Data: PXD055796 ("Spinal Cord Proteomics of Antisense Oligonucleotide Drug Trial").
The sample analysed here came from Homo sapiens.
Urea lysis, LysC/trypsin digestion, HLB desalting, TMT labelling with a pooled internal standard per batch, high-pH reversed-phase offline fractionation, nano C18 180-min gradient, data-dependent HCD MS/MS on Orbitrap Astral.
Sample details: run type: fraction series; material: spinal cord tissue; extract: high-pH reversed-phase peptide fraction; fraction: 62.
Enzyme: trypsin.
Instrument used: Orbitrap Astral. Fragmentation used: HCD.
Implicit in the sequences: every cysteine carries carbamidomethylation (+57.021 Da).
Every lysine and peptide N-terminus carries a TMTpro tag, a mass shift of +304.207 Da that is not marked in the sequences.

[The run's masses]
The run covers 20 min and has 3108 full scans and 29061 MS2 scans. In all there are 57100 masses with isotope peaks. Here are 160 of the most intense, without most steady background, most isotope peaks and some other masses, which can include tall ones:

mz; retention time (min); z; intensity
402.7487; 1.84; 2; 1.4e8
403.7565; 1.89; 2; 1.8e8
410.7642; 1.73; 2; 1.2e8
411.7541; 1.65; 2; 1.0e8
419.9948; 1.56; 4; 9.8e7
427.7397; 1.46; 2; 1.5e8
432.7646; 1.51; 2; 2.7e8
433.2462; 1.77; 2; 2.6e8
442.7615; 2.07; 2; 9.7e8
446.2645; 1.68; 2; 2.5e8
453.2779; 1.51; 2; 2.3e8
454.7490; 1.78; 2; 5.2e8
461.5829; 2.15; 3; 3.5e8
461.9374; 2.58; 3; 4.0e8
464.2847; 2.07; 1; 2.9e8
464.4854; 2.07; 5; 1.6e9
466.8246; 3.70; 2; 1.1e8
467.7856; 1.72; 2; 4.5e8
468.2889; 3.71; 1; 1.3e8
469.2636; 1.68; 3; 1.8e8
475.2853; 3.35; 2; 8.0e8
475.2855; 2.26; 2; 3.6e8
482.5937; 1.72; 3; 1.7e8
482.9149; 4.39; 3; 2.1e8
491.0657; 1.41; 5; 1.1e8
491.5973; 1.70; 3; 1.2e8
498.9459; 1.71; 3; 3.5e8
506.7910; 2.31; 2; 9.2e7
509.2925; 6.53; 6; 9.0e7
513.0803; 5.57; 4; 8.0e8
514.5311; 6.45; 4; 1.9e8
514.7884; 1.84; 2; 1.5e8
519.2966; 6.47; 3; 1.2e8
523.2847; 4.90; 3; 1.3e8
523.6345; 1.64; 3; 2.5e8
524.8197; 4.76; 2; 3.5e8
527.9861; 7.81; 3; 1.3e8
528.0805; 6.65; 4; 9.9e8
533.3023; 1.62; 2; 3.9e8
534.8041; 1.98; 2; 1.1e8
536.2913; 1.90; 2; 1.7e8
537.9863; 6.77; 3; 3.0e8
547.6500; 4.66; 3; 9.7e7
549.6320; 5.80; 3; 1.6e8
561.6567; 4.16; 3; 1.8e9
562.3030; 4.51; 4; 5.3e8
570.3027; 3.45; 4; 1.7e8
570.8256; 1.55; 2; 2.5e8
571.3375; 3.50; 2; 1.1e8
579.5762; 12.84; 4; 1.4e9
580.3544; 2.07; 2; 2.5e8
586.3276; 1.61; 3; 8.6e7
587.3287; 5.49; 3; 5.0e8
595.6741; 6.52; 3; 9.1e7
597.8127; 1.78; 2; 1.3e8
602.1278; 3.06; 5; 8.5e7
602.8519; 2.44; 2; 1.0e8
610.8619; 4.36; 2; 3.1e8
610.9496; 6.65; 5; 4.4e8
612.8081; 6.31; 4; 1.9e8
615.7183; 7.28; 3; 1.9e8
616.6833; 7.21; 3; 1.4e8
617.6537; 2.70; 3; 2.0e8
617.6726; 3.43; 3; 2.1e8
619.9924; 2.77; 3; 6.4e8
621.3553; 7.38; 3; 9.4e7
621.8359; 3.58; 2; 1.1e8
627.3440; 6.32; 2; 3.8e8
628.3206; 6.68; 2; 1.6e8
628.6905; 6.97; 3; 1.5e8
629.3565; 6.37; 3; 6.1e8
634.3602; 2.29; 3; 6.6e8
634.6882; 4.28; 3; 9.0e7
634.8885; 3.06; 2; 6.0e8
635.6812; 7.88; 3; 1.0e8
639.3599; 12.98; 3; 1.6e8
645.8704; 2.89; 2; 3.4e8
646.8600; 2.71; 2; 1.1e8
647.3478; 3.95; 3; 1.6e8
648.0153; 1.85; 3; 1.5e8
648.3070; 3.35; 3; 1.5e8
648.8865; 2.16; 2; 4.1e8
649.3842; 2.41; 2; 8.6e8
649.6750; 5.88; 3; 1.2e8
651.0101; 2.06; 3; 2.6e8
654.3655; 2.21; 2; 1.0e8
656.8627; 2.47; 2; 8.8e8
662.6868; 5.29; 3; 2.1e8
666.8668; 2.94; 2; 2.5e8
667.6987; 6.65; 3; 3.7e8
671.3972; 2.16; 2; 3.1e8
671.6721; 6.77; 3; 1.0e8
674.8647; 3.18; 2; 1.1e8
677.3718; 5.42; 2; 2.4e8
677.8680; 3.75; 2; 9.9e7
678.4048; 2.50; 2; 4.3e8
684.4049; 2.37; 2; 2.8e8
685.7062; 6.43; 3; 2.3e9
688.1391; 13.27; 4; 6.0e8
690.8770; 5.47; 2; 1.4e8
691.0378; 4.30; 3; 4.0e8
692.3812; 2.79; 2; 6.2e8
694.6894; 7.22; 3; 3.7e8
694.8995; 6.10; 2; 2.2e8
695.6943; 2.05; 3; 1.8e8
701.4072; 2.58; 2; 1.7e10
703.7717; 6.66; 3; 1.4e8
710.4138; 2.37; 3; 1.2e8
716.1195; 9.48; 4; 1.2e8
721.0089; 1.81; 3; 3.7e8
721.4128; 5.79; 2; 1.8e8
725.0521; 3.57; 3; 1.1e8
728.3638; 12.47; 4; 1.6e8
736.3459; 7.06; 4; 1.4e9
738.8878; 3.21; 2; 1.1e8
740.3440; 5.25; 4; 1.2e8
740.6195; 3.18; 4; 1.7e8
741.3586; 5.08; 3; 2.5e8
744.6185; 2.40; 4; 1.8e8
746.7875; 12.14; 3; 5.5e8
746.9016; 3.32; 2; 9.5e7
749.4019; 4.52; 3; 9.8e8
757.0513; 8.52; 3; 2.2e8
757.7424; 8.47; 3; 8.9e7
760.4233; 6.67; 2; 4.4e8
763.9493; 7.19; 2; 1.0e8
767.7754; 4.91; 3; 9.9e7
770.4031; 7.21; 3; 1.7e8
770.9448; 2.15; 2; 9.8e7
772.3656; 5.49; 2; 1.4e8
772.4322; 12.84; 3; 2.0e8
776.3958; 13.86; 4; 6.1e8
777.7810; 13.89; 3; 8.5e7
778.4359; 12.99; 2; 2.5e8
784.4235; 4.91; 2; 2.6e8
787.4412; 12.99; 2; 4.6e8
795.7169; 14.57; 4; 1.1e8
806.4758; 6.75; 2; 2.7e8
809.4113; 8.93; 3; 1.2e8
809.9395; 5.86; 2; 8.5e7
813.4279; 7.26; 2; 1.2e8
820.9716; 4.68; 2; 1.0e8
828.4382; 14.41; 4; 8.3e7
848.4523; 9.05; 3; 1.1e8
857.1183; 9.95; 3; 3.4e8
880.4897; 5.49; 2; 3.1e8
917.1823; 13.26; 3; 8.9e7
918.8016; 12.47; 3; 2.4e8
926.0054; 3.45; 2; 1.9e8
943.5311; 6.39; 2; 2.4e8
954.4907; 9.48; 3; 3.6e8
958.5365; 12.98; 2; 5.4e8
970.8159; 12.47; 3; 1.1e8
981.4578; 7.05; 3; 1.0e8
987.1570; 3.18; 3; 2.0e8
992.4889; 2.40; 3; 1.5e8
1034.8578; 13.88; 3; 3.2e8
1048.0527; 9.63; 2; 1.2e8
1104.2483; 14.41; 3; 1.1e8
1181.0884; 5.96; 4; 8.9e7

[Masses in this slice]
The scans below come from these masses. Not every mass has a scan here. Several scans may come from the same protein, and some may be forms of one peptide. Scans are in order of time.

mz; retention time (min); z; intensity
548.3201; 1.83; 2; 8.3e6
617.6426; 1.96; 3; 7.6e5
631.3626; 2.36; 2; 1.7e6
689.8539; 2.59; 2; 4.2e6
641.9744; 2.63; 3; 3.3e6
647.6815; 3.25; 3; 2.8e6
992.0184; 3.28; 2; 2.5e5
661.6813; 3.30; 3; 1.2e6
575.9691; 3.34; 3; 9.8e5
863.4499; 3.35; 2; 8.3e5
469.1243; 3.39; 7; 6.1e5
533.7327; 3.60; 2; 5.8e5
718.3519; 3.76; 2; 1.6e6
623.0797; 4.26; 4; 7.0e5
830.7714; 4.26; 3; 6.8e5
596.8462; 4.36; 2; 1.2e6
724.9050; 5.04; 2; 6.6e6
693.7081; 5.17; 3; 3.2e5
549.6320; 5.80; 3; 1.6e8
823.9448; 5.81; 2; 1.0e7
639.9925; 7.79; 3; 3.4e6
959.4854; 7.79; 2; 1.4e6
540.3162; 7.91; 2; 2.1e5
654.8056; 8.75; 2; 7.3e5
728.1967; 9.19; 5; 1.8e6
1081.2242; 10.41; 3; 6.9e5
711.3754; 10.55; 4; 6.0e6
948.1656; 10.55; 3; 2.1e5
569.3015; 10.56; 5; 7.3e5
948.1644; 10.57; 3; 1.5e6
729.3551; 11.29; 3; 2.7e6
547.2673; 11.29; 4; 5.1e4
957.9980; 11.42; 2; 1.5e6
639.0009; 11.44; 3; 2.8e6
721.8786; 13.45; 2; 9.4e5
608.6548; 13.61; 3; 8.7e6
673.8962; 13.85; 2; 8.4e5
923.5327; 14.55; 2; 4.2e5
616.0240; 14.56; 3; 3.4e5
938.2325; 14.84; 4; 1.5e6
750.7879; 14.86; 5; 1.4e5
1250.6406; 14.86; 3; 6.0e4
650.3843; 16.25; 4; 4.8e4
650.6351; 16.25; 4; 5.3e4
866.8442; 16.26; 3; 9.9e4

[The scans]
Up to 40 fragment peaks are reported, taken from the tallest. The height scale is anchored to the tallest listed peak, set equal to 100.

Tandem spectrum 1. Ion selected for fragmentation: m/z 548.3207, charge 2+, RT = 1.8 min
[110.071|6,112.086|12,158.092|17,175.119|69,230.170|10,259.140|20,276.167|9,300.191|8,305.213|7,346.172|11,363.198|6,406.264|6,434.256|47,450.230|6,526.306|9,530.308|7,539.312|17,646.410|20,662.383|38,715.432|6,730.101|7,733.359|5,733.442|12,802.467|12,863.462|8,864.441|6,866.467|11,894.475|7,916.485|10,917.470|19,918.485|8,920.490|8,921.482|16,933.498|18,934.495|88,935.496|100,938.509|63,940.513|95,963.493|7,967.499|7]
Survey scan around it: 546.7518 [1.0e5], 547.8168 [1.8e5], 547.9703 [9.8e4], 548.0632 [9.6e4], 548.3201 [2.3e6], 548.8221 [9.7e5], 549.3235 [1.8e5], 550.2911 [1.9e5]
ID: EIVSSTR
Probability: 0.98
Other contenders: nothing close
Source protein: Early endosome antigen 1 (EEA1, Q15075)
What each peak is: 112.086: imm(R-NH3); 158.092: y1-NH3; 175.119: y1; 259.140: y2-NH3; 276.167: y2; 300.191: internal IVS; 305.213: cleaved tag; 346.172: y3-NH3; 363.198: y3; 406.264: a1; 434.256: b1; 450.230: y4; 539.312: p-H2O++; 646.410: b3; 662.383: y6; 715.432: b4-H2O; 733.442: b4; 802.467: b5-H2O

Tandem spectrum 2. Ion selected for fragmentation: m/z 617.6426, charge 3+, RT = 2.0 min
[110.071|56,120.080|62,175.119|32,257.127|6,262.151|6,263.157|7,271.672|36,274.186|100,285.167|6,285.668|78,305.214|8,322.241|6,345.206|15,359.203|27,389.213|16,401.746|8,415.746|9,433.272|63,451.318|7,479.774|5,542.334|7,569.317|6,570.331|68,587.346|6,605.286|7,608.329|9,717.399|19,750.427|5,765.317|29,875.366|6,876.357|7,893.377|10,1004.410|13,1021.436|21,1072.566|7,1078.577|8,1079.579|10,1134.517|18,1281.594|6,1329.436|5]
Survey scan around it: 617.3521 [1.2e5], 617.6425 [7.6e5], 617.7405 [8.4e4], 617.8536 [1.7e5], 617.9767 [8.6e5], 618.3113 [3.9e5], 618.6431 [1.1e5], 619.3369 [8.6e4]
ID: QHFIQQCTDDVR
Probability: 0.99
Other contenders: nothing close
Source protein: Coactosin-like protein (COTL1, Q14019)
What each peak is: 110.071: imm(H); 120.080: imm(F); 175.119: y1; 274.186: y2; 285.668: b2++; 305.214: cleaved tag; 359.203: b3++; 389.213: y3; 415.746: b4++; 433.272: b1; 479.774: b5++; 542.334: a2; 570.331: b2; 605.286: y5; 717.399: b3; 765.317: y6; 875.366: y7-H2O; 876.357: y7-NH3; 893.377: y7; 1004.410: y8-NH3; 1021.436: y8; 1134.517: y9; 1281.594: y10

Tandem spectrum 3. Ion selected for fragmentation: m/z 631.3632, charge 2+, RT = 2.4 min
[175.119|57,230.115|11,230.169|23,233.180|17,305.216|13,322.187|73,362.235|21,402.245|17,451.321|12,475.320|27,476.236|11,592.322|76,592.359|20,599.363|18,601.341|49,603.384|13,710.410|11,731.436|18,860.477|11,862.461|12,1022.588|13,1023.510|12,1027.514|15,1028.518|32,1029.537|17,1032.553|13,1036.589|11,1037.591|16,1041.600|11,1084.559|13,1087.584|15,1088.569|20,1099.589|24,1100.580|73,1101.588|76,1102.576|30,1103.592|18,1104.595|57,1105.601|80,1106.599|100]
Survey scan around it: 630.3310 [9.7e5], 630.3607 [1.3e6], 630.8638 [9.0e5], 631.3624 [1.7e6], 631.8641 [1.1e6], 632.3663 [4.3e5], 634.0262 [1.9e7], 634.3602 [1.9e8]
ID: GLQQELNR
Probability: 0.90
Other contenders: nothing close
Source protein: Phospholipase DDHD1 (DDHD1, Q8NEL9)
What each peak is: 175.119: y1; 305.216: cleaved tag; 362.235: b1; 402.245: y3; 475.320: b2; 603.384: b3; 731.436: b4; 860.477: b5

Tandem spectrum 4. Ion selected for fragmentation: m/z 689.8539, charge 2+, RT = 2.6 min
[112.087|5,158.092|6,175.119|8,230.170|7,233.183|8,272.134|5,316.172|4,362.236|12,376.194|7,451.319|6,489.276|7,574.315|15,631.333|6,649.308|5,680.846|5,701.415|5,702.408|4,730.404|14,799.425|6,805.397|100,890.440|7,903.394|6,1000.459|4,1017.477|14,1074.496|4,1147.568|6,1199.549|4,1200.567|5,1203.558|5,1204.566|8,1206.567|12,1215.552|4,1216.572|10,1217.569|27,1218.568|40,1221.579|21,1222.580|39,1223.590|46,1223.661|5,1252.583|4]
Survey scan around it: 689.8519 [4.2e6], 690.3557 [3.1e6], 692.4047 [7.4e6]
ID: GPDGVCLSGGR
Probability: 0.99
Other contenders: nothing close
Source protein: Pre-B-cell leukemia transcription factor-interacting protein 1 (PBXIP1, Q96AQ6)
What each peak is: 112.087: imm(R-NH3); 158.092: y1-NH3; 175.119: y1; 272.134: y3-NH3; 362.236: b1; 376.194: y4; 489.276: y5; 574.315: b3; 631.333: b4; 649.308: y6; 680.846: p-H2O++; 702.408: a5; 730.404: b5; 805.397: y8; 890.440: b6; 903.394: y9-NH3; 1000.459: y10-NH3; 1017.477: y10; 1147.568: b9

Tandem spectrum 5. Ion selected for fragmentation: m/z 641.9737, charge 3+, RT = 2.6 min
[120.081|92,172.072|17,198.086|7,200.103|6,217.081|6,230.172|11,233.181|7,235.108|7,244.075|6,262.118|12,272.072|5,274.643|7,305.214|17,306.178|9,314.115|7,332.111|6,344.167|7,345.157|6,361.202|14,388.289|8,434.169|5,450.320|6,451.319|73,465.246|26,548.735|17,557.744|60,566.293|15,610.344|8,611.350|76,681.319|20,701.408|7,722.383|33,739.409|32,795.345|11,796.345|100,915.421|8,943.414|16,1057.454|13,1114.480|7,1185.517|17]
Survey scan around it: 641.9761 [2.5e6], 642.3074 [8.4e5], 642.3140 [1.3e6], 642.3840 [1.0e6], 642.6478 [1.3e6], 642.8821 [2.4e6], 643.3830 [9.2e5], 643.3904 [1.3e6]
ID: CTDDFNGAQCK
Probability: 0.90
Other contenders: nothing close
Source protein: 26S proteasome regulatory subunit 6A (PSMC3, P17980)
What each peak is: 120.081: imm(F); 172.072: internal NG; 200.103: internal AQ; 217.081: internal TD; 262.118: internal FN; 305.214: cleaved tag; 306.178: y2++; 332.111: internal TDD; 434.169: internal DFNG; 451.319: y1; 465.246: b1; 566.293: b2; 611.350: y2; 681.319: b3; 722.383: y3-NH3; 739.409: y3; 796.345: b4; 915.421: a5; 943.414: b5; 1057.454: b6; 1114.480: b7; 1185.517: b8

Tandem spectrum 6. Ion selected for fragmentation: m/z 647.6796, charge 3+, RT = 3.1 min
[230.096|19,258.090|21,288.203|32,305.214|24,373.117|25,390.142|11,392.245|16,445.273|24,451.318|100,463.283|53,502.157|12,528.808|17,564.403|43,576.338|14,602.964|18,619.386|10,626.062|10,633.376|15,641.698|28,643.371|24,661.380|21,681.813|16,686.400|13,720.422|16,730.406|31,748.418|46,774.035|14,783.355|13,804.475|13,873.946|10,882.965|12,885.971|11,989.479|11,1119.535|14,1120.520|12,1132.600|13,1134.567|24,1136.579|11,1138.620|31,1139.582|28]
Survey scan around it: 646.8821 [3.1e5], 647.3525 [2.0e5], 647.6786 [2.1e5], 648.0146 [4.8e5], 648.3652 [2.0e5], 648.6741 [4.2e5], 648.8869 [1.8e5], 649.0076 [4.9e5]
ID: SAPTSPCDQEIK
Probability: 0.99
Other contenders: nothing close
Source protein: Protein kinase C epsilon type (PRKCE, Q02156)
What each peak is: 230.096: internal PC-CO; 258.090: internal PC; 305.214: cleaved tag; 373.117: internal PCD; 392.245: b1; 445.273: b2-H2O; 451.318: y1; 463.283: b2; 564.403: y2; 643.371: b4-H2O; 661.380: b4; 720.422: a5; 730.406: b5-H2O; 748.418: b5; 804.475: y4-NH3; 1120.520: b8

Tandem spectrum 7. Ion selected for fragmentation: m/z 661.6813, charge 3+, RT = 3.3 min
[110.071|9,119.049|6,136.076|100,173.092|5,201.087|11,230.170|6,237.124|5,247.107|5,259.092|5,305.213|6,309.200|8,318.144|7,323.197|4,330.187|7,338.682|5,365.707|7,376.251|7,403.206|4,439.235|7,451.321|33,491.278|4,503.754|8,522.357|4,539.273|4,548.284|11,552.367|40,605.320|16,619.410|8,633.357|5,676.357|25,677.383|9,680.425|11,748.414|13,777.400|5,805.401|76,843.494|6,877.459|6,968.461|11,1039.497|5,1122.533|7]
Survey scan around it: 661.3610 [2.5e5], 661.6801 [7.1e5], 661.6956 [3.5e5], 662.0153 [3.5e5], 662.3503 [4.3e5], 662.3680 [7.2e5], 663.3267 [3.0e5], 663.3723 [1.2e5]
ID: ADGGAEYATYQTK
Probability: 0.99
Other contenders: nothing close
Source protein: Isoform B of Membrane cofactor protein (CD46, P15529-2) (or a close relative)
What each peak is: 136.076: imm(Y); 173.092: internal AT; 201.087: internal AE; 305.213: cleaved tag; 376.251: b1; 451.321: y1; 491.278: b2; 552.367: y2; 605.320: b4; 676.357: b5; 680.425: y3; 777.400: a6; 805.401: b6; 843.494: y4; 968.461: b7; 1039.497: b8; 1122.533: b9-H2O

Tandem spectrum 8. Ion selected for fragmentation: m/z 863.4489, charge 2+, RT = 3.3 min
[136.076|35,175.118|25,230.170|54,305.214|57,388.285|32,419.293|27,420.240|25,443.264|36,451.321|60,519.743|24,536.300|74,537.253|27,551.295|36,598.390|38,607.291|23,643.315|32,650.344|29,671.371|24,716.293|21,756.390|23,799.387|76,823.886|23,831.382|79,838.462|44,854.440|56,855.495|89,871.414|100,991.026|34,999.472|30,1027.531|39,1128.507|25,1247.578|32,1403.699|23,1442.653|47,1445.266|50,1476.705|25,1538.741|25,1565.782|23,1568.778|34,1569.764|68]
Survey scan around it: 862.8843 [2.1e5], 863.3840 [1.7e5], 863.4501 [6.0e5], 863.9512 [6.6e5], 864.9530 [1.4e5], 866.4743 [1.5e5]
ID: GSSYGN(+0.98)QEFK
Probability: 0.99
Other contenders: nothing close
Source protein: 1-acyl-sn-glycerol-3-phosphate acyltransferase gamma (AGPAT3, Q9NRZ7)
What each peak is: 136.076: imm(Y); 305.214: cleaved tag; 451.321: y1; 536.300: b3; 598.390: y2; 756.390: b5; 838.462: y4-NH3; 854.440: p-H2O++; 855.495: y4; 871.414: b6; 999.472: b7; 1027.531: y6; 1128.507: b8

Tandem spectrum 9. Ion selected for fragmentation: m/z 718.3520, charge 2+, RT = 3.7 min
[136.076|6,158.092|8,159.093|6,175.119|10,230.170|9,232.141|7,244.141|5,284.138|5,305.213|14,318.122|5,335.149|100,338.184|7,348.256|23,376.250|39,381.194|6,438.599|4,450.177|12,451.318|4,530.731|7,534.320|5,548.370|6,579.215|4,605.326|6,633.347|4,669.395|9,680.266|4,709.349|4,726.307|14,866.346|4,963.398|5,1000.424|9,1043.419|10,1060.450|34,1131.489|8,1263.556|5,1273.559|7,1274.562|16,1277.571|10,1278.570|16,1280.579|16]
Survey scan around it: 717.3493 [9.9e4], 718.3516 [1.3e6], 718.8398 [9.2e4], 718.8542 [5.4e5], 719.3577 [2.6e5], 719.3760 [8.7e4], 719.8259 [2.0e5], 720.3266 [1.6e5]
ID: APPWTEDCR
Probability: 0.99
Other contenders: nothing close
Source protein: Acid ceramidase (ASAH1, Q13510)
What each peak is: 158.092: y1-NH3; 159.093: imm(W); 175.119: y1; 284.138: internal PW; 305.213: cleaved tag; 318.122: y2-NH3; 335.149: y2; 348.256: a1; 376.250: b1; 381.194: internal PPW; 450.177: y3; 530.731: y8++; 579.215: y4; 680.266: y5; 709.349: p-H2O++; 726.307: internal PPWTED; 866.346: y6; 963.398: y7; 1043.419: y8-NH3; 1060.450: y8

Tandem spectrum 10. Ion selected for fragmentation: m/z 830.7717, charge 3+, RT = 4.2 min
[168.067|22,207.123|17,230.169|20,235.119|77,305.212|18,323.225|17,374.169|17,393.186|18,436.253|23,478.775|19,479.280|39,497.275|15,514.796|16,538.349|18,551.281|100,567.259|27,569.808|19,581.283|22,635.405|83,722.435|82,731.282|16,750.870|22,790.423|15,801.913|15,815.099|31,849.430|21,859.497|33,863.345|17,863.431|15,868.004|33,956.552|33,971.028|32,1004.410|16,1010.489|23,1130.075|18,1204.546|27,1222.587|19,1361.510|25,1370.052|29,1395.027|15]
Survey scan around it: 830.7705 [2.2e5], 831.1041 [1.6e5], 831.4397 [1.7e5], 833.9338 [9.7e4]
ID: MDPESERALQ(+0.98)APHSPSK at M+1
Probability: 0.75
Other contenders: nothing close
Source protein: Pre-B-cell leukemia transcription factor-interacting protein 1 (PBXIP1, Q96AQ6), if the peptide is right
What each peak is: 305.212: cleaved tag; 393.186: internal APHS; 436.253: b1; 478.775: y6++; 479.280: y6++ M+1; 538.349: y2; 551.281: b2; 569.808: y8-H2O++; 635.405: y3; 722.435: y4; 859.497: y5; 956.552: y6

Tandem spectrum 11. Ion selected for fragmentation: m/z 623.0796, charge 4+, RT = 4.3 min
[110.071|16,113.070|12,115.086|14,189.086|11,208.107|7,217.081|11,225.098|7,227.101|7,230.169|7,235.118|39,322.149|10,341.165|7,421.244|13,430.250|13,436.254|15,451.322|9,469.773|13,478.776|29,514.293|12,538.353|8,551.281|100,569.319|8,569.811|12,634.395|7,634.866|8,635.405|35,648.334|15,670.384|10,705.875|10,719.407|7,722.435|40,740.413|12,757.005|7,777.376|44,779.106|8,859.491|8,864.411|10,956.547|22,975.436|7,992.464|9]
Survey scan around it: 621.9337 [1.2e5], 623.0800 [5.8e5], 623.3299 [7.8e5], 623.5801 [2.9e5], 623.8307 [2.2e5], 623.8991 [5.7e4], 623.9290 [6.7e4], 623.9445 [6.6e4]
ID: MDPESERALQ(+0.98)APHSPSK
Probability: 0.50
Other contenders: MDPESERALQAPHSPSK at M+1 [0.35]
Source protein: Pre-B-cell leukemia transcription factor-interacting protein 1 (PBXIP1, Q96AQ6)
What each peak is for the first candidate: 110.071: imm(H); 189.086: internal ES-CO; 217.081: internal ES; 225.098: internal HS; 227.101: internal PE; 235.118: internal PH; 322.149: internal PHS; 421.244: y5-H2O++; 430.250: y5++; 436.254: b1; 451.322: y1; 469.773: y6-H2O++; 478.776: y6++; 514.293: y7++; 538.353: y2; 551.281: b2; 569.811: y8-H2O++; 635.405: y3; 648.334: b3; 722.435: y4; 740.413: y11-NH3++; 777.376: b4; 859.491: y5; 864.411: b5; 956.547: y6; 975.436: b6-H2O

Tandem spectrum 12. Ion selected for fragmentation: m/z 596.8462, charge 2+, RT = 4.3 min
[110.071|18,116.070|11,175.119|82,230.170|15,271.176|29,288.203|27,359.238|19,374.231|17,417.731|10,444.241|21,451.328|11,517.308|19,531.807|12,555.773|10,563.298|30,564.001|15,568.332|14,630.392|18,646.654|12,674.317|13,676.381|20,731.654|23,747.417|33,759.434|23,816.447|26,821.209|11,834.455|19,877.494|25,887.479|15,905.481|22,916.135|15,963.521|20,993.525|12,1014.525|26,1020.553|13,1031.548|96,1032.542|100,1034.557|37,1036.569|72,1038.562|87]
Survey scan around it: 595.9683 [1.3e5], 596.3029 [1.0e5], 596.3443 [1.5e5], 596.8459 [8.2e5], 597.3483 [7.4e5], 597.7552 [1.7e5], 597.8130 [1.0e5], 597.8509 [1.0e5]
ID: EELASALR
Probability: 0.99
Other contenders: nothing close
Source protein: E3 ubiquitin-protein ligase RNF31 (RNF31, Q96EP0)
What each peak is: 175.119: y1; 271.176: y2-NH3; 288.203: y2; 359.238: y3; 517.308: y5; 563.298: b2; 630.392: y6; 676.381: b3; 747.417: b4; 759.434: y7; 816.447: b5-H2O; 834.455: b5; 877.494: a6; 887.479: b6-H2O; 905.481: b6

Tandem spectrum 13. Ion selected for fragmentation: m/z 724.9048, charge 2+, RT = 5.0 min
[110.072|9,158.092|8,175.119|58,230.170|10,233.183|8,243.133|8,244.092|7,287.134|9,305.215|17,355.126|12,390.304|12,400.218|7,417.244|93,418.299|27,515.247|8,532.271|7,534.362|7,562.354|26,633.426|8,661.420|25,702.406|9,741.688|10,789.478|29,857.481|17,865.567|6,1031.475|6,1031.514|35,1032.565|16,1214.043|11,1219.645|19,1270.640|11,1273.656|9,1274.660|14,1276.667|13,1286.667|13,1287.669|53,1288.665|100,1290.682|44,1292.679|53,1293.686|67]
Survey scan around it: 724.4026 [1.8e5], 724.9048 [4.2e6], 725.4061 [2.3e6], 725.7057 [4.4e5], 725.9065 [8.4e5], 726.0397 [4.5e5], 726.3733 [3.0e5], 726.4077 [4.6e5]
ID: LGSVQQDLER
Probability: 0.99
Other contenders: nothing close
Source protein: Pre-B-cell leukemia transcription factor-interacting protein 1 (PBXIP1, Q96AQ6)
What each peak is: 158.092: y1-NH3; 175.119: y1; 243.133: internal LE; 244.092: internal QD; 287.134: y2-NH3; 305.215: cleaved tag; 390.304: a1; 400.218: y3-NH3; 417.244: y3; 418.299: b1; 515.247: y4-NH3; 532.271: y4; 534.362: a3; 562.354: b3; 633.426: a4; 661.420: b4; 789.478: b5; 1031.514: y9; 1032.565: b7

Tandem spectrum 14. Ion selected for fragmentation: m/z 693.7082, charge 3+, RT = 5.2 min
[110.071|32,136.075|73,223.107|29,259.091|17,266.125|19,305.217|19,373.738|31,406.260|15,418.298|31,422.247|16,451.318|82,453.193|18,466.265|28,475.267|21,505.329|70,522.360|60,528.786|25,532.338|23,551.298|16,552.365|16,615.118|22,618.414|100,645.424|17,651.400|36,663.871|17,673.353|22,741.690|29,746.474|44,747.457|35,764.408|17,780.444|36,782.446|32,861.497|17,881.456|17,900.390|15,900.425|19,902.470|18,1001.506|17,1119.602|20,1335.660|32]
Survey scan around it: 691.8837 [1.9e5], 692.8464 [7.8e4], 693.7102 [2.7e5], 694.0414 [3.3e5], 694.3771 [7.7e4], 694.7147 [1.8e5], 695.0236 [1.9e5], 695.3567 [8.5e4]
ID: TVLENSTSYEEAK
Probability: 0.99
Other contenders: nothing close
Source protein: Acid ceramidase (ASAH1, Q13510)
What each peak is: 136.075: imm(Y); 259.091: internal EE; 406.260: b1; 451.318: y1; 505.329: b2; 522.360: y2; 618.414: b3; 651.400: y3; 747.457: b4; 780.444: y4; 861.497: b5

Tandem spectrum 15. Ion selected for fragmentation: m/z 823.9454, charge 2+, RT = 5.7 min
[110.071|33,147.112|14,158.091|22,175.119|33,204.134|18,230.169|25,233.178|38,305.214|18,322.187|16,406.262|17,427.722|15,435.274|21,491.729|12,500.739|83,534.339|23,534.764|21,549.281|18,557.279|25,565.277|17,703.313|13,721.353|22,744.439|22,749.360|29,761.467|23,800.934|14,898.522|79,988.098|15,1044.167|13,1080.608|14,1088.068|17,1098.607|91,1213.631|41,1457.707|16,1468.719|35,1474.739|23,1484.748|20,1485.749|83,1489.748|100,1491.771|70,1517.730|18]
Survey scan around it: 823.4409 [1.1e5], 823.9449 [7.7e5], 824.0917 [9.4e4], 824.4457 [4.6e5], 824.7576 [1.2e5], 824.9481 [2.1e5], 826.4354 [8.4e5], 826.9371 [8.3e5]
ID: EDAEHNLVLFR
Probability: 0.99
Other contenders: nothing close
Source protein: Peripherin (PRPH, P41219)
What each peak is: 110.071: imm(H); 158.091: y1-NH3; 175.119: y1; 305.214: cleaved tag; 322.187: y2; 406.262: a1; 435.274: y3; 491.729: b6-H2O++; 500.739: b6++; 534.339: y4; 549.281: b2; 557.279: b7++; 744.439: y6-NH3; 749.360: b4; 761.467: y6; 898.522: y7; 1098.607: y9; 1213.631: y10

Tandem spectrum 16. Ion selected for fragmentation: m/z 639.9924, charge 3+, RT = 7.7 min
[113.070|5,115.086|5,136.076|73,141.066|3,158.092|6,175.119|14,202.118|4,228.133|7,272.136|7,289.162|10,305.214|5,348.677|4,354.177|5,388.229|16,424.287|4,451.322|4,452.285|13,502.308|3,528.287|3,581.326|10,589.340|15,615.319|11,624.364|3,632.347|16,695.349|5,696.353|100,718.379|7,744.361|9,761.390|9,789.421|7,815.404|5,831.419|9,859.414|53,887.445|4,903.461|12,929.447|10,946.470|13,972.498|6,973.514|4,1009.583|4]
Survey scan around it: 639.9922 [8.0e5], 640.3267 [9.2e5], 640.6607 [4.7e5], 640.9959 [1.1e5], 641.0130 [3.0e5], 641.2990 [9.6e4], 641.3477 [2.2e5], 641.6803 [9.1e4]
ID: FEDYLNAESR(+0.98)VNR
Probability: 0.90
Other contenders: nothing close
Source protein: Septin-7 (SEPTIN7, Q16181)
What each peak is: 136.076: imm(Y); 158.092: y1-NH3; 175.119: y1; 228.133: internal LN; 272.136: y2-NH3; 289.162: y2; 305.214: cleaved tag; 388.229: y3; 424.287: a1; 452.285: b1; 528.287: y4-NH3; 581.326: b2; 615.319: y5-NH3; 632.347: y5; 696.353: b3; 744.361: y6-NH3; 761.390: y6; 815.404: b11++; 831.419: a4; 859.414: b4; 929.447: y8-NH3; 946.470: y8; 972.498: b5

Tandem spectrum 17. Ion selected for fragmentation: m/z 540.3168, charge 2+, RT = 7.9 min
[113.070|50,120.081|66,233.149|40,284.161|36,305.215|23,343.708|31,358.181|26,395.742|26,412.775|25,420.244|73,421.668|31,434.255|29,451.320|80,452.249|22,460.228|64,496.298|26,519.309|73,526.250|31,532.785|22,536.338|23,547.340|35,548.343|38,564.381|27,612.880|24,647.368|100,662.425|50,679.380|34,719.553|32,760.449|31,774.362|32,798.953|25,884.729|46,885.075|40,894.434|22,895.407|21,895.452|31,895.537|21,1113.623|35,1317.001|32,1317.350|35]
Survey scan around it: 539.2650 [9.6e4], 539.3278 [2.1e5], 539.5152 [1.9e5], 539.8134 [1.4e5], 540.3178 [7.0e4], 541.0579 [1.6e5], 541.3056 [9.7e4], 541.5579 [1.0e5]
ID: DVQLSTI
Probability: 0.95
Other contenders: nothing close
Source protein: Acylglycerol kinase, mitochondrial (AGK, Q53H12)
What each peak is: 233.149: y2; 305.215: cleaved tag; 420.244: b1; 519.309: b2; 647.368: b3; 760.449: b4

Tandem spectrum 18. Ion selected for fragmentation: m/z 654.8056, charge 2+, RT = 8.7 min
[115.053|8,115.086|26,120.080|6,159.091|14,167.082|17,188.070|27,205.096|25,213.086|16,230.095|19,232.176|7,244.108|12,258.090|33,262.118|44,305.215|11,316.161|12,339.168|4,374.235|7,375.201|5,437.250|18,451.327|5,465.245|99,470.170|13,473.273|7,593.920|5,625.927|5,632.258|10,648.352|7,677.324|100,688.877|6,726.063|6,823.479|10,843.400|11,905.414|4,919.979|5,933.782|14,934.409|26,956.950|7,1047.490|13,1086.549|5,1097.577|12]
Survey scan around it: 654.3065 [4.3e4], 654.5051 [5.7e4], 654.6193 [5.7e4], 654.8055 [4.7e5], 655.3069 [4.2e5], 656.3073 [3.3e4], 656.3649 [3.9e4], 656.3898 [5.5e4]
ID: CPDPCIGW
Probability: 0.98
Other contenders: nothing close
Source protein: Acid ceramidase (ASAH1, Q13510)
What each peak is: 159.091: imm(W); 205.096: y1; 213.086: internal PD; 230.095: internal PC-CO; 244.108: y2-H2O; 258.090: internal PC; 262.118: y2; 305.215: cleaved tag; 375.201: y3; 437.250: a1; 465.245: b1; 470.170: internal PDPC; 677.324: b3; 934.409: b5; 1047.490: b6

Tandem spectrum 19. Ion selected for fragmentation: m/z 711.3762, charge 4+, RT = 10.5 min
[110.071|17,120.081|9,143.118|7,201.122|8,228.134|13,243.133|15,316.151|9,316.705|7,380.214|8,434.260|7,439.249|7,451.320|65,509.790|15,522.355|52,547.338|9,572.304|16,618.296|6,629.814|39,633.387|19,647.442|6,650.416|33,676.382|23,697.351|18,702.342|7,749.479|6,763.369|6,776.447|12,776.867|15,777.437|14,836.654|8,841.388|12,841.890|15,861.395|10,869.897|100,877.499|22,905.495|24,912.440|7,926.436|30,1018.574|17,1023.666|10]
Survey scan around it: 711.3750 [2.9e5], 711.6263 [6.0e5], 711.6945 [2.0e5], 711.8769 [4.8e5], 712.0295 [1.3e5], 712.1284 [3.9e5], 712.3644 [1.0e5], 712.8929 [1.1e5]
ID: GATELTHEDYMEGILEVQAK
Probability: 0.99
Other contenders: nothing close
Source protein: 26S proteasome regulatory subunit 6A (PSMC3, P17980)
What each peak is: 110.071: imm(H); 228.134: internal VQ; 243.133: internal EL; 451.320: y1; 522.355: y2; 572.304: b8++; 629.814: b9++; 633.387: y3-NH3; 650.416: y3; 702.342: b10-H2O++; 749.479: y4; 776.447: b5; 776.867: b11++; 841.388: b12++; 841.890: b12++ M+1; 869.897: b13++; 877.499: b6; 926.436: b14++

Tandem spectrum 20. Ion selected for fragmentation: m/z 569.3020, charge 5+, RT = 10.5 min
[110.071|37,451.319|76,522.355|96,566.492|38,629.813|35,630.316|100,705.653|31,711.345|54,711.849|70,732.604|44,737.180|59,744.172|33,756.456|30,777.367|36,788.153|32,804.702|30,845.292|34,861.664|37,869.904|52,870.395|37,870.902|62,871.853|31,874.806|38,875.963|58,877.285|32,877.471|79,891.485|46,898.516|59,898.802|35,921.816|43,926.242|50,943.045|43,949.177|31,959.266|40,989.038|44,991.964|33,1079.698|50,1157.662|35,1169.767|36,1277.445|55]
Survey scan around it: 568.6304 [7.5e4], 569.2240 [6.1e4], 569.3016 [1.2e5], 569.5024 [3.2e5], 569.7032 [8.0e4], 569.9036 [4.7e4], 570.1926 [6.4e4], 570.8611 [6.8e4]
Same neutral mass as scan 19, at another charge and at about the same time. Shared peaks include scan 19's b9++, b13++, y1 and y2.
ID: GATELTHEDYMEGILEVQAK
Probability: 0.90
Other contenders: nothing close
Source protein: 26S proteasome regulatory subunit 6A (PSMC3, P17980)
What each peak is: 110.071: imm(H); 451.319: y1; 522.355: y2; 629.813: b9++; 711.345: b10++; 711.849: b10++ M+1; 869.904: b13++

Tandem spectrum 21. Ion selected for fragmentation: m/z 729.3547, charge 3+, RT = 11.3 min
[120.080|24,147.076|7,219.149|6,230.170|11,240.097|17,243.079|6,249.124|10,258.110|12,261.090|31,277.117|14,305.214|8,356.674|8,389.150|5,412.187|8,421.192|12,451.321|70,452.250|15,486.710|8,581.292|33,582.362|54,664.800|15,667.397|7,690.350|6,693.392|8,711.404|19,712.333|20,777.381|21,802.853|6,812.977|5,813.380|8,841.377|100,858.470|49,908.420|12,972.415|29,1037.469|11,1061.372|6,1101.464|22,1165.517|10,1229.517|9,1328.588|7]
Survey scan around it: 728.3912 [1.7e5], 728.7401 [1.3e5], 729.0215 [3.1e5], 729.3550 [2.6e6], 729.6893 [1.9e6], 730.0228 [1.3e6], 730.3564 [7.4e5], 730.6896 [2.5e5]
ID: M(+15.99)EMEMEQVFEMK
Probability: 0.99
Other contenders: nothing close
Source protein: Septin-7 (SEPTIN7, Q16181)
What each peak is: 120.080: imm(F); 240.097: internal EQ-H2O; 243.079: internal EM-H2O; 249.124: internal FE-CO; 258.110: internal EQ; 261.090: internal EM; 277.117: internal FE; 305.214: cleaved tag; 389.150: internal MEQ; 451.321: y1; 452.250: b1; 581.292: b2; 582.362: y2; 693.392: y3-H2O; 711.404: y3; 712.333: b3; 777.381: b4-CH4SO; 813.380: a4; 841.377: b4; 858.470: y4; 908.420: b5-CH4SO; 972.415: b5; 1101.464: b6; 1165.517: b7-CH4SO; 1229.517: b7; 1328.588: b8

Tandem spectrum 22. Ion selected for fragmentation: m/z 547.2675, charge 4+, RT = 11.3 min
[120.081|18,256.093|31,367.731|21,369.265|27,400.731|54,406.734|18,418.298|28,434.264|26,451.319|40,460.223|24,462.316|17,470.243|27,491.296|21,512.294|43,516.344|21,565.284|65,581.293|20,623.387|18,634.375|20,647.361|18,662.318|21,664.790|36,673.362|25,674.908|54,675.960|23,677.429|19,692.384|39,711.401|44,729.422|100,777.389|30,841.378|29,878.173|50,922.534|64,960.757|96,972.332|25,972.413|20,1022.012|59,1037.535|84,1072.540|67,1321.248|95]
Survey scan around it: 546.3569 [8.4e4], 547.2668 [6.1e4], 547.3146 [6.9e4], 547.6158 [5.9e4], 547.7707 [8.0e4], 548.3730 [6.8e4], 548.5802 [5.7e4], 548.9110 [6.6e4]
The same neutral mass as scan 21, at another charge and at about the same time. The peaks in common include scan 21's b2, b4, b5, y1 and y3.
ID: M(+15.99)EMEMEQVFEMK
Probability: 0.85
Other contenders: nothing close
Source protein: Septin-7 (SEPTIN7, Q16181)
What each peak is: 120.081: imm(F); 451.319: y1; 581.293: b2; 711.401: y3; 841.378: b4; 972.413: b5

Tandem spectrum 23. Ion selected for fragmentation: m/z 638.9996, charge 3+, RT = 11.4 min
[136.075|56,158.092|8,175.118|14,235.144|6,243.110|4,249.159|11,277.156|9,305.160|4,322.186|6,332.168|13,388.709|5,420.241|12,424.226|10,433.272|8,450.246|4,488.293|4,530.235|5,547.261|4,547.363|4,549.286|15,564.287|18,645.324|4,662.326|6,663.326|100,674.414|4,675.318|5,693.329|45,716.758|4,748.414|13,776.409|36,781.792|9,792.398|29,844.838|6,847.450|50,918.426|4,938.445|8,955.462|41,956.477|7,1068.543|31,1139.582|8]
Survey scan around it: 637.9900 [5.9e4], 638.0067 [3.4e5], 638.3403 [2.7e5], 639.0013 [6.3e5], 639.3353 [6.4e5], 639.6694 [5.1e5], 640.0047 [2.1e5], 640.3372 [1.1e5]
ID: DENLALYVENQFR
Probability: 0.99
Other contenders: nothing close
Source protein: Transferrin receptor protein 1 (TFRC, P02786)
What each peak is: 136.075: imm(Y); 158.092: y1-NH3; 175.118: y1; 243.110: internal NQ; 249.159: internal LY-CO; 277.156: internal LY; 305.160: y2-NH3; 322.186: y2; 420.241: b1; 450.246: y3; 547.261: y4-NH3; 549.286: b2; 564.287: y4; 663.326: b3; 675.318: y5-H2O; 693.329: y5; 748.414: a4; 776.409: b4; 792.398: y6; 847.450: b5; 955.462: y7; 1068.543: y8; 1139.582: y9

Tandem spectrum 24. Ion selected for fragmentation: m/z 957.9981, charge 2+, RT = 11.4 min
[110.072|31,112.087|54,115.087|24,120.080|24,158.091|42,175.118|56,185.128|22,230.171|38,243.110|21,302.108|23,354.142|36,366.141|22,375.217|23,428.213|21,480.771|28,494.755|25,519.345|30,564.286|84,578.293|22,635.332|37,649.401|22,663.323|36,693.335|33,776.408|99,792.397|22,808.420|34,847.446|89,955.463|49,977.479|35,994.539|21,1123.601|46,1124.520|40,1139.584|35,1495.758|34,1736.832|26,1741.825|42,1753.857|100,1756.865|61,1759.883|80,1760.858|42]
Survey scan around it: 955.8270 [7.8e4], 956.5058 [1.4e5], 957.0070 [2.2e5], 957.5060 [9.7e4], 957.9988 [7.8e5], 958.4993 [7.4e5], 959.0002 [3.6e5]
The same neutral mass as scan 23, at another charge and at about the same time. The peaks in common include scan 23's b4, b5, y1, y4, y5, y6, y7 and y9.
ID: DENLALYVENQFR
Probability: 0.99
Other contenders: nothing close
Source protein: Transferrin receptor protein 1 (TFRC, P02786)
What each peak is: 112.087: imm(R-NH3); 120.080: imm(F); 158.091: y1-NH3; 175.118: y1; 185.128: internal LA; 243.110: internal NQ; 428.213: internal ENLA; 564.286: y4; 635.332: a3; 663.323: b3; 693.335: y5; 776.408: b4; 792.397: y6; 847.446: b5; 955.463: y7; 1123.601: b7; 1139.584: y9; 1495.758: y12

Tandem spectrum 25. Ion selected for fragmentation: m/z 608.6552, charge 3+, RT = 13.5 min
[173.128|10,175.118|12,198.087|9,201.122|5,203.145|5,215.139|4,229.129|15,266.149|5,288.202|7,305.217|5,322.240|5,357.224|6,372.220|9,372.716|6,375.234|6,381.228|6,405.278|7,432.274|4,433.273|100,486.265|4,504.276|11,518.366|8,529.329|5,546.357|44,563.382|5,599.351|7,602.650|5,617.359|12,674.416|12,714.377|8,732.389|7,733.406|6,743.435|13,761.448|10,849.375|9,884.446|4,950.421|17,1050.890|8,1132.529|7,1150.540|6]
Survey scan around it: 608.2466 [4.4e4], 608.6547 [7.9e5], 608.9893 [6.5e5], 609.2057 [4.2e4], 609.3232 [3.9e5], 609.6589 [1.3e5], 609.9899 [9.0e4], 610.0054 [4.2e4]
ID: none found

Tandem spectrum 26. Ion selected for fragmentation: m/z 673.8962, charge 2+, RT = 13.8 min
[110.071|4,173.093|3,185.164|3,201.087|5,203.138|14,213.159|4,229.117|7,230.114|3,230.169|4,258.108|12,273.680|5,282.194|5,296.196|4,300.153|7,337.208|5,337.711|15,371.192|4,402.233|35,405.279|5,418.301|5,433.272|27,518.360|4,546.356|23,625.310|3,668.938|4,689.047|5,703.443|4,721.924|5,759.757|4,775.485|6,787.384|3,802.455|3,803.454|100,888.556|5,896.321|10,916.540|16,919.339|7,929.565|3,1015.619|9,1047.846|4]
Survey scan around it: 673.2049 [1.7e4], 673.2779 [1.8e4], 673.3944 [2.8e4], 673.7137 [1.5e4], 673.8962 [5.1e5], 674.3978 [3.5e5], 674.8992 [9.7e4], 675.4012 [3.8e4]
ID: QIQELVEAI
Probability: 0.99
Other contenders: nothing close
Source protein: 26S proteasome regulatory subunit 6A (PSMC3, P17980)
What each peak is: 173.093: internal EA-CO; 185.164: internal LV-CO; 201.087: internal EA; 203.138: y2; 213.159: internal LV; 229.117: internal VE; 230.114: internal QE-CO; 258.108: internal QE; 300.153: internal VEA; 371.192: internal IQE; 405.279: a1; 433.272: b1; 518.360: a2; 546.356: b2; 803.454: b4; 916.540: b5; 1015.619: b6

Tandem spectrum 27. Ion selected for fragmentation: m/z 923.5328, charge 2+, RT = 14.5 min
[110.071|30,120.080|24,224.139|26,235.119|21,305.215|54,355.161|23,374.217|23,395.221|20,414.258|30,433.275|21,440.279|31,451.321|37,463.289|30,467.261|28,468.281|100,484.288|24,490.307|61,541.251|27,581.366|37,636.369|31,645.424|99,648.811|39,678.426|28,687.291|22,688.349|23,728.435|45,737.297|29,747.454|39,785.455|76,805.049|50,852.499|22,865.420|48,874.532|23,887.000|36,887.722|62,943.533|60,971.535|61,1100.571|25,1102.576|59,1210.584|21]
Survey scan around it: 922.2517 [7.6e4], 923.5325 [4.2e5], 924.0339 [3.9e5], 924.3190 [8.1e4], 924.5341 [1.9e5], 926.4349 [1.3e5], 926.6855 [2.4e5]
ID: YLFGWMVPPK
Probability: 0.99
Other contenders: nothing close
Source protein: Delta(24)-sterol reductase (DHCR24, Q15392)
What each peak is: 120.080: imm(F); 305.215: cleaved tag; 440.279: a1; 451.321: y1; 468.281: b1; 581.366: b2; 645.424: y3; 728.435: b3; 785.455: b4; 943.533: a5; 971.535: b5; 1102.576: b6

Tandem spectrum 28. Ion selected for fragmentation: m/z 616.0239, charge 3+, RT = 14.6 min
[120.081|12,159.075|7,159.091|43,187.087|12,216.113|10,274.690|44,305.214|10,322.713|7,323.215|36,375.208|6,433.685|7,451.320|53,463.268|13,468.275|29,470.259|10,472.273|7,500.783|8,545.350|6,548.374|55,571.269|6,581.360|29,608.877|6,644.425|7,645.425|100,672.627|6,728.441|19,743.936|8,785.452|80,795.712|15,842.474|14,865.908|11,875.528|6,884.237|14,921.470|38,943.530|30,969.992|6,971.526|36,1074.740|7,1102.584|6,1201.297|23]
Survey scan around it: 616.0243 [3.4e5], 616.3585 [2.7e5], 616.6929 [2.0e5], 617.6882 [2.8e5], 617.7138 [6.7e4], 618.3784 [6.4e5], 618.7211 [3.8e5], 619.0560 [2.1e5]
The same neutral mass as scan 27, in a different charge state and at about the same time. Recurring here: that scan's b1, b2, b3, b4, b5, b6, y1 and y3.
ID: YLFGWMVPPK
Probability: 0.99
Other contenders: nothing close
Source protein: Delta(24)-sterol reductase (DHCR24, Q15392)
What each peak is: 120.081: imm(F); 159.091: imm(W); 274.690: y2++; 305.214: cleaved tag; 323.215: y3++; 451.320: y1; 468.275: b1; 548.374: y2; 581.360: b2; 645.425: y3; 728.441: b3; 785.452: b4; 875.528: y5; 943.530: a5; 971.526: b5; 1102.584: b6

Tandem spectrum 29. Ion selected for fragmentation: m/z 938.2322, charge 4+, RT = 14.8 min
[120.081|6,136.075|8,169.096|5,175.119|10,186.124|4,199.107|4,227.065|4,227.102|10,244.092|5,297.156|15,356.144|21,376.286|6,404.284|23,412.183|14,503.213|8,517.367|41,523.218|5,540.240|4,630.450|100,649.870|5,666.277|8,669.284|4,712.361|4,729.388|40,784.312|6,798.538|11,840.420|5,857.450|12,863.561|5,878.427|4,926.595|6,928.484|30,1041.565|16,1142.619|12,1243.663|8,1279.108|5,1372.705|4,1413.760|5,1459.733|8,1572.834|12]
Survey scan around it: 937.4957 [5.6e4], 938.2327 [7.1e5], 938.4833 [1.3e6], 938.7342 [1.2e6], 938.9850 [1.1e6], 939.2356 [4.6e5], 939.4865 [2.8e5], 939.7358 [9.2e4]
ID: VLLPAQDQEDPEEFYVLSETTLAQPQSLER
Probability: 0.99
Other contenders: nothing close
Source protein: UBX domain-containing protein 6 (UBXN6, Q9BZV1)
What each peak is: 120.081: imm(F); 136.075: imm(Y); 169.096: internal PA; 175.119: y1; 199.107: internal PE-CO; 227.102: internal PE; 244.092: internal QD; 297.156: internal PAQ; 356.144: internal PEE; 376.286: a1; 404.284: b1; 412.183: internal PAQD; 503.213: internal PEEF; 517.367: b2; 540.240: internal PAQDQ; 630.450: b3; 666.277: internal PEEFY; 669.284: internal PAQDQE; 712.361: y6-NH3; 729.388: y6; 798.538: b5; 840.420: y7-NH3; 857.450: y7; 926.595: b6; 928.484: y8; 1041.565: y9; 1142.619: y10; 1243.663: y11; 1372.705: y12; 1413.760: b10; 1459.733: y13; 1572.834: y14

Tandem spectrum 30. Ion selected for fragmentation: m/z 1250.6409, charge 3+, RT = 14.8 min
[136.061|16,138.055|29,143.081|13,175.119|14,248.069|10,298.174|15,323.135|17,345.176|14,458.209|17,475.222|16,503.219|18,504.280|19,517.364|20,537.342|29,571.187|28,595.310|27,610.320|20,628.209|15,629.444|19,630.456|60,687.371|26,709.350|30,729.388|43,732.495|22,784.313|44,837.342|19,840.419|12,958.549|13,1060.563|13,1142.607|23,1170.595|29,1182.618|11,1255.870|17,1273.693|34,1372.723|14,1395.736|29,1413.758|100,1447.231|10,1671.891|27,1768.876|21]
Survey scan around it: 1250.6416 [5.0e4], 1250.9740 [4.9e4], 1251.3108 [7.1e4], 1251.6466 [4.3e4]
The same neutral mass as scan 29, in a different charge state and at about the same time. The peaks in common include scan 29's b2, b3, b10, y1, y6, y10 and y12.
ID: VLLPAQDQEDPEEFYVLSETTLAQPQSLER
Probability: 0.90
Other contenders: nothing close
Source protein: UBX domain-containing protein 6 (UBXN6, Q9BZV1)
What each peak is: 175.119: y1; 504.280: y4; 517.364: b2; 630.456: b3; 729.388: y6; 840.419: y7-NH3; 1142.607: y10; 1372.723: y12; 1395.736: b10-H2O; 1413.758: b10; 1671.891: y15; 1768.876: b13

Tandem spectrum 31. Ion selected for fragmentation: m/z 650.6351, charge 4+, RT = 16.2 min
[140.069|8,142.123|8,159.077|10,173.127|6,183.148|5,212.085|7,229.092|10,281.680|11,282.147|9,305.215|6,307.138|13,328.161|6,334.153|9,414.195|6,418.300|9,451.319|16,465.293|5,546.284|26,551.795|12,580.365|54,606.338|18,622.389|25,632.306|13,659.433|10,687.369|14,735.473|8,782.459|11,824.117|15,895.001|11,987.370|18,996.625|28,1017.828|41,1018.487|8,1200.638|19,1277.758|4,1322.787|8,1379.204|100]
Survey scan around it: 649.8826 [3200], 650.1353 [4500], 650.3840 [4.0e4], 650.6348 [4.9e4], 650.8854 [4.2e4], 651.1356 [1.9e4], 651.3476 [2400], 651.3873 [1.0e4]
ID: LFGLFLNNVQLGPSLTEK at M+1
Probability: 0.90
Other contenders: nothing close
Source protein: Toll-like receptor 3 (TLR3, O15455)
What each peak is: 281.680: y2-H2O++; 305.215: cleaved tag; 328.161: internal NNV; 418.300: b1; 451.319: y1; 580.365: y2; 622.389: b3; 735.473: b4; 1322.787: b9

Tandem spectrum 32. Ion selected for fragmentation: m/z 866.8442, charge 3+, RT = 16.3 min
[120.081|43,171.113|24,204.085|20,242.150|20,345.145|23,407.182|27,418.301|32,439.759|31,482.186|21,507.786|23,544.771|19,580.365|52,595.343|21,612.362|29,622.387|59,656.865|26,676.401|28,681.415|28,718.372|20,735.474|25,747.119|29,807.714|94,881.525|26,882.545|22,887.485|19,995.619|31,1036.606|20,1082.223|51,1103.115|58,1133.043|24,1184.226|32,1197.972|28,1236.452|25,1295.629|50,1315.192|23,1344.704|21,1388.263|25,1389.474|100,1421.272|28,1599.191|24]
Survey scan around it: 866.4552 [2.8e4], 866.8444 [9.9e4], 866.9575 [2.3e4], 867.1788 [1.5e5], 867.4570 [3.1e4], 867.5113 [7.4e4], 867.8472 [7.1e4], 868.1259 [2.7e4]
ID: LFGLFLNNVQLGPSLTEK
Probability: 0.90
Other contenders: nothing close
Source protein: Toll-like receptor 3 (TLR3, O15455)
What each peak is: 120.081: imm(F); 418.301: b1; 580.365: y2; 622.387: b3; 681.415: y3; 735.474: b4; 881.525: y5; 882.545: b5; 995.619: b6

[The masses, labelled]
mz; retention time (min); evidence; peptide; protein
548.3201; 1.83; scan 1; EIVSSTR; EEA1
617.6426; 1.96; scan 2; QHFIQQCTDDVR; COTL1
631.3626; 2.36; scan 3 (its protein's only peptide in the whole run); GLQQELNR; DDHD1 (rests on one peptide)
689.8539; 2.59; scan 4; GPDGVCLSGGR; PBXIP1
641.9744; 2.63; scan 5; CTDDFNGAQCK; PSMC3
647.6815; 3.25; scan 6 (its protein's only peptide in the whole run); SAPTSPCDQEIK; PRKCE (rests on one peptide)
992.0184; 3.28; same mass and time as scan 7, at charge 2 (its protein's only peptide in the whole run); ADGGAEYATYQTK; CD46 (or a close relative) (rests on one peptide)
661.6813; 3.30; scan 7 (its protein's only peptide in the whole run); ADGGAEYATYQTK; CD46 (or a close relative) (rests on one peptide)
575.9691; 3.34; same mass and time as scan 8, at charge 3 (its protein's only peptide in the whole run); GSSYGN(+0.98)QEFK; AGPAT3 (rests on one peptide)
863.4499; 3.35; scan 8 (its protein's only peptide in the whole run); GSSYGN(+0.98)QEFK; AGPAT3 (rests on one peptide)
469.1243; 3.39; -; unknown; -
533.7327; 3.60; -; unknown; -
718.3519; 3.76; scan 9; APPWTEDCR; ASAH1
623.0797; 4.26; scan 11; MDPESERALQ(+0.98)APHSPSK (uncertain); PBXIP1
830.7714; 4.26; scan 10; MDPESERALQ(+0.98)APHSPSK at M+1 (uncertain); PBXIP1, if the peptide is right
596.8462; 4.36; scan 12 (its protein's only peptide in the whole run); EELASALR; RNF31 (rests on one peptide)
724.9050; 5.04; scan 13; LGSVQQDLER; PBXIP1
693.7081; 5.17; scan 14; TVLENSTSYEEAK; ASAH1
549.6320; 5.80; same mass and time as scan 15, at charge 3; EDAEHNLVLFR; PRPH
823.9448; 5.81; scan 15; EDAEHNLVLFR; PRPH
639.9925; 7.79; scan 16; FEDYLNAESR(+0.98)VNR; SEPTIN7
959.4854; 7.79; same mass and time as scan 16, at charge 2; FEDYLNAESR(+0.98)VNR; SEPTIN7
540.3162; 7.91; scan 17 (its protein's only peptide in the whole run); DVQLSTI; AGK (rests on one peptide)
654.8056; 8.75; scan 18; CPDPCIGW; ASAH1
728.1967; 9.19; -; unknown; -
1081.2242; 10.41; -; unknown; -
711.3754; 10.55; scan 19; GATELTHEDYMEGILEVQAK; PSMC3
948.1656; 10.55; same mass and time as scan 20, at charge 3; GATELTHEDYMEGILEVQAK; PSMC3
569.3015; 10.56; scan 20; GATELTHEDYMEGILEVQAK; PSMC3
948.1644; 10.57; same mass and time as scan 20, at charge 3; GATELTHEDYMEGILEVQAK; PSMC3
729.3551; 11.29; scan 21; M(+15.99)EMEMEQVFEMK; SEPTIN7
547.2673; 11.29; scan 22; M(+15.99)EMEMEQVFEMK; SEPTIN7
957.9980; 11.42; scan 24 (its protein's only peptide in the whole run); DENLALYVENQFR; TFRC (rests on one peptide)
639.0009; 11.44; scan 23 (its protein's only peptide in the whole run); DENLALYVENQFR; TFRC (rests on one peptide)
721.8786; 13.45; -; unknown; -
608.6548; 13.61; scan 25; unknown; -
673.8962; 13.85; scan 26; QIQELVEAI; PSMC3
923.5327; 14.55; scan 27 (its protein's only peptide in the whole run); YLFGWMVPPK; DHCR24 (rests on one peptide)
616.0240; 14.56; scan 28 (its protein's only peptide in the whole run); YLFGWMVPPK; DHCR24 (rests on one peptide)
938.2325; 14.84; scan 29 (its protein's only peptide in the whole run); VLLPAQDQEDPEEFYVLSETTLAQPQSLER; UBXN6 (rests on one peptide)
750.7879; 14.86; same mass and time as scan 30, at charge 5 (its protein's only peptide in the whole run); VLLPAQDQEDPEEFYVLSETTLAQPQSLER; UBXN6 (rests on one peptide)
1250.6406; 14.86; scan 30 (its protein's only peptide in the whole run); VLLPAQDQEDPEEFYVLSETTLAQPQSLER; UBXN6 (rests on one peptide)
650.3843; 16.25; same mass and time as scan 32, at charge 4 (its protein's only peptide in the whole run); LFGLFLNNVQLGPSLTEK; TLR3 (rests on one peptide)
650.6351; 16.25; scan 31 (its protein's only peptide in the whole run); LFGLFLNNVQLGPSLTEK at M+1; TLR3 (rests on one peptide)
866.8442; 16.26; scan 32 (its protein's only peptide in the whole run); LFGLFLNNVQLGPSLTEK; TLR3 (rests on one peptide)

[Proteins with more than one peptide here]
- Scans 4, 11 and 13: 3 peptides of Pre-B-cell leukemia transcription factor-interacting protein 1 (PBXIP1, Q96AQ6). These scans cover residues 30-46, 348-358 and 405-414 of its 731 residues. Scan 10 may belong here too.
- Scans 5, 19, 20 and 26: 3 peptides of 26S proteasome regulatory subunit 6A (PSMC3, P17980). These scans cover residues 194-202, 387-397 and 411-430 of its 439 residues.
- Scans 9, 14 and 18: 3 peptides of Acid ceramidase (ASAH1, Q13510). These scans cover residues 24-32, 255-267 and 388-395 of its 395 residues.
- Scans 16, 21 and 22: 2 peptides of Septin-7 (SEPTIN7, Q16181). These scans cover residues 138-150 and 353-364 of its 437 residues.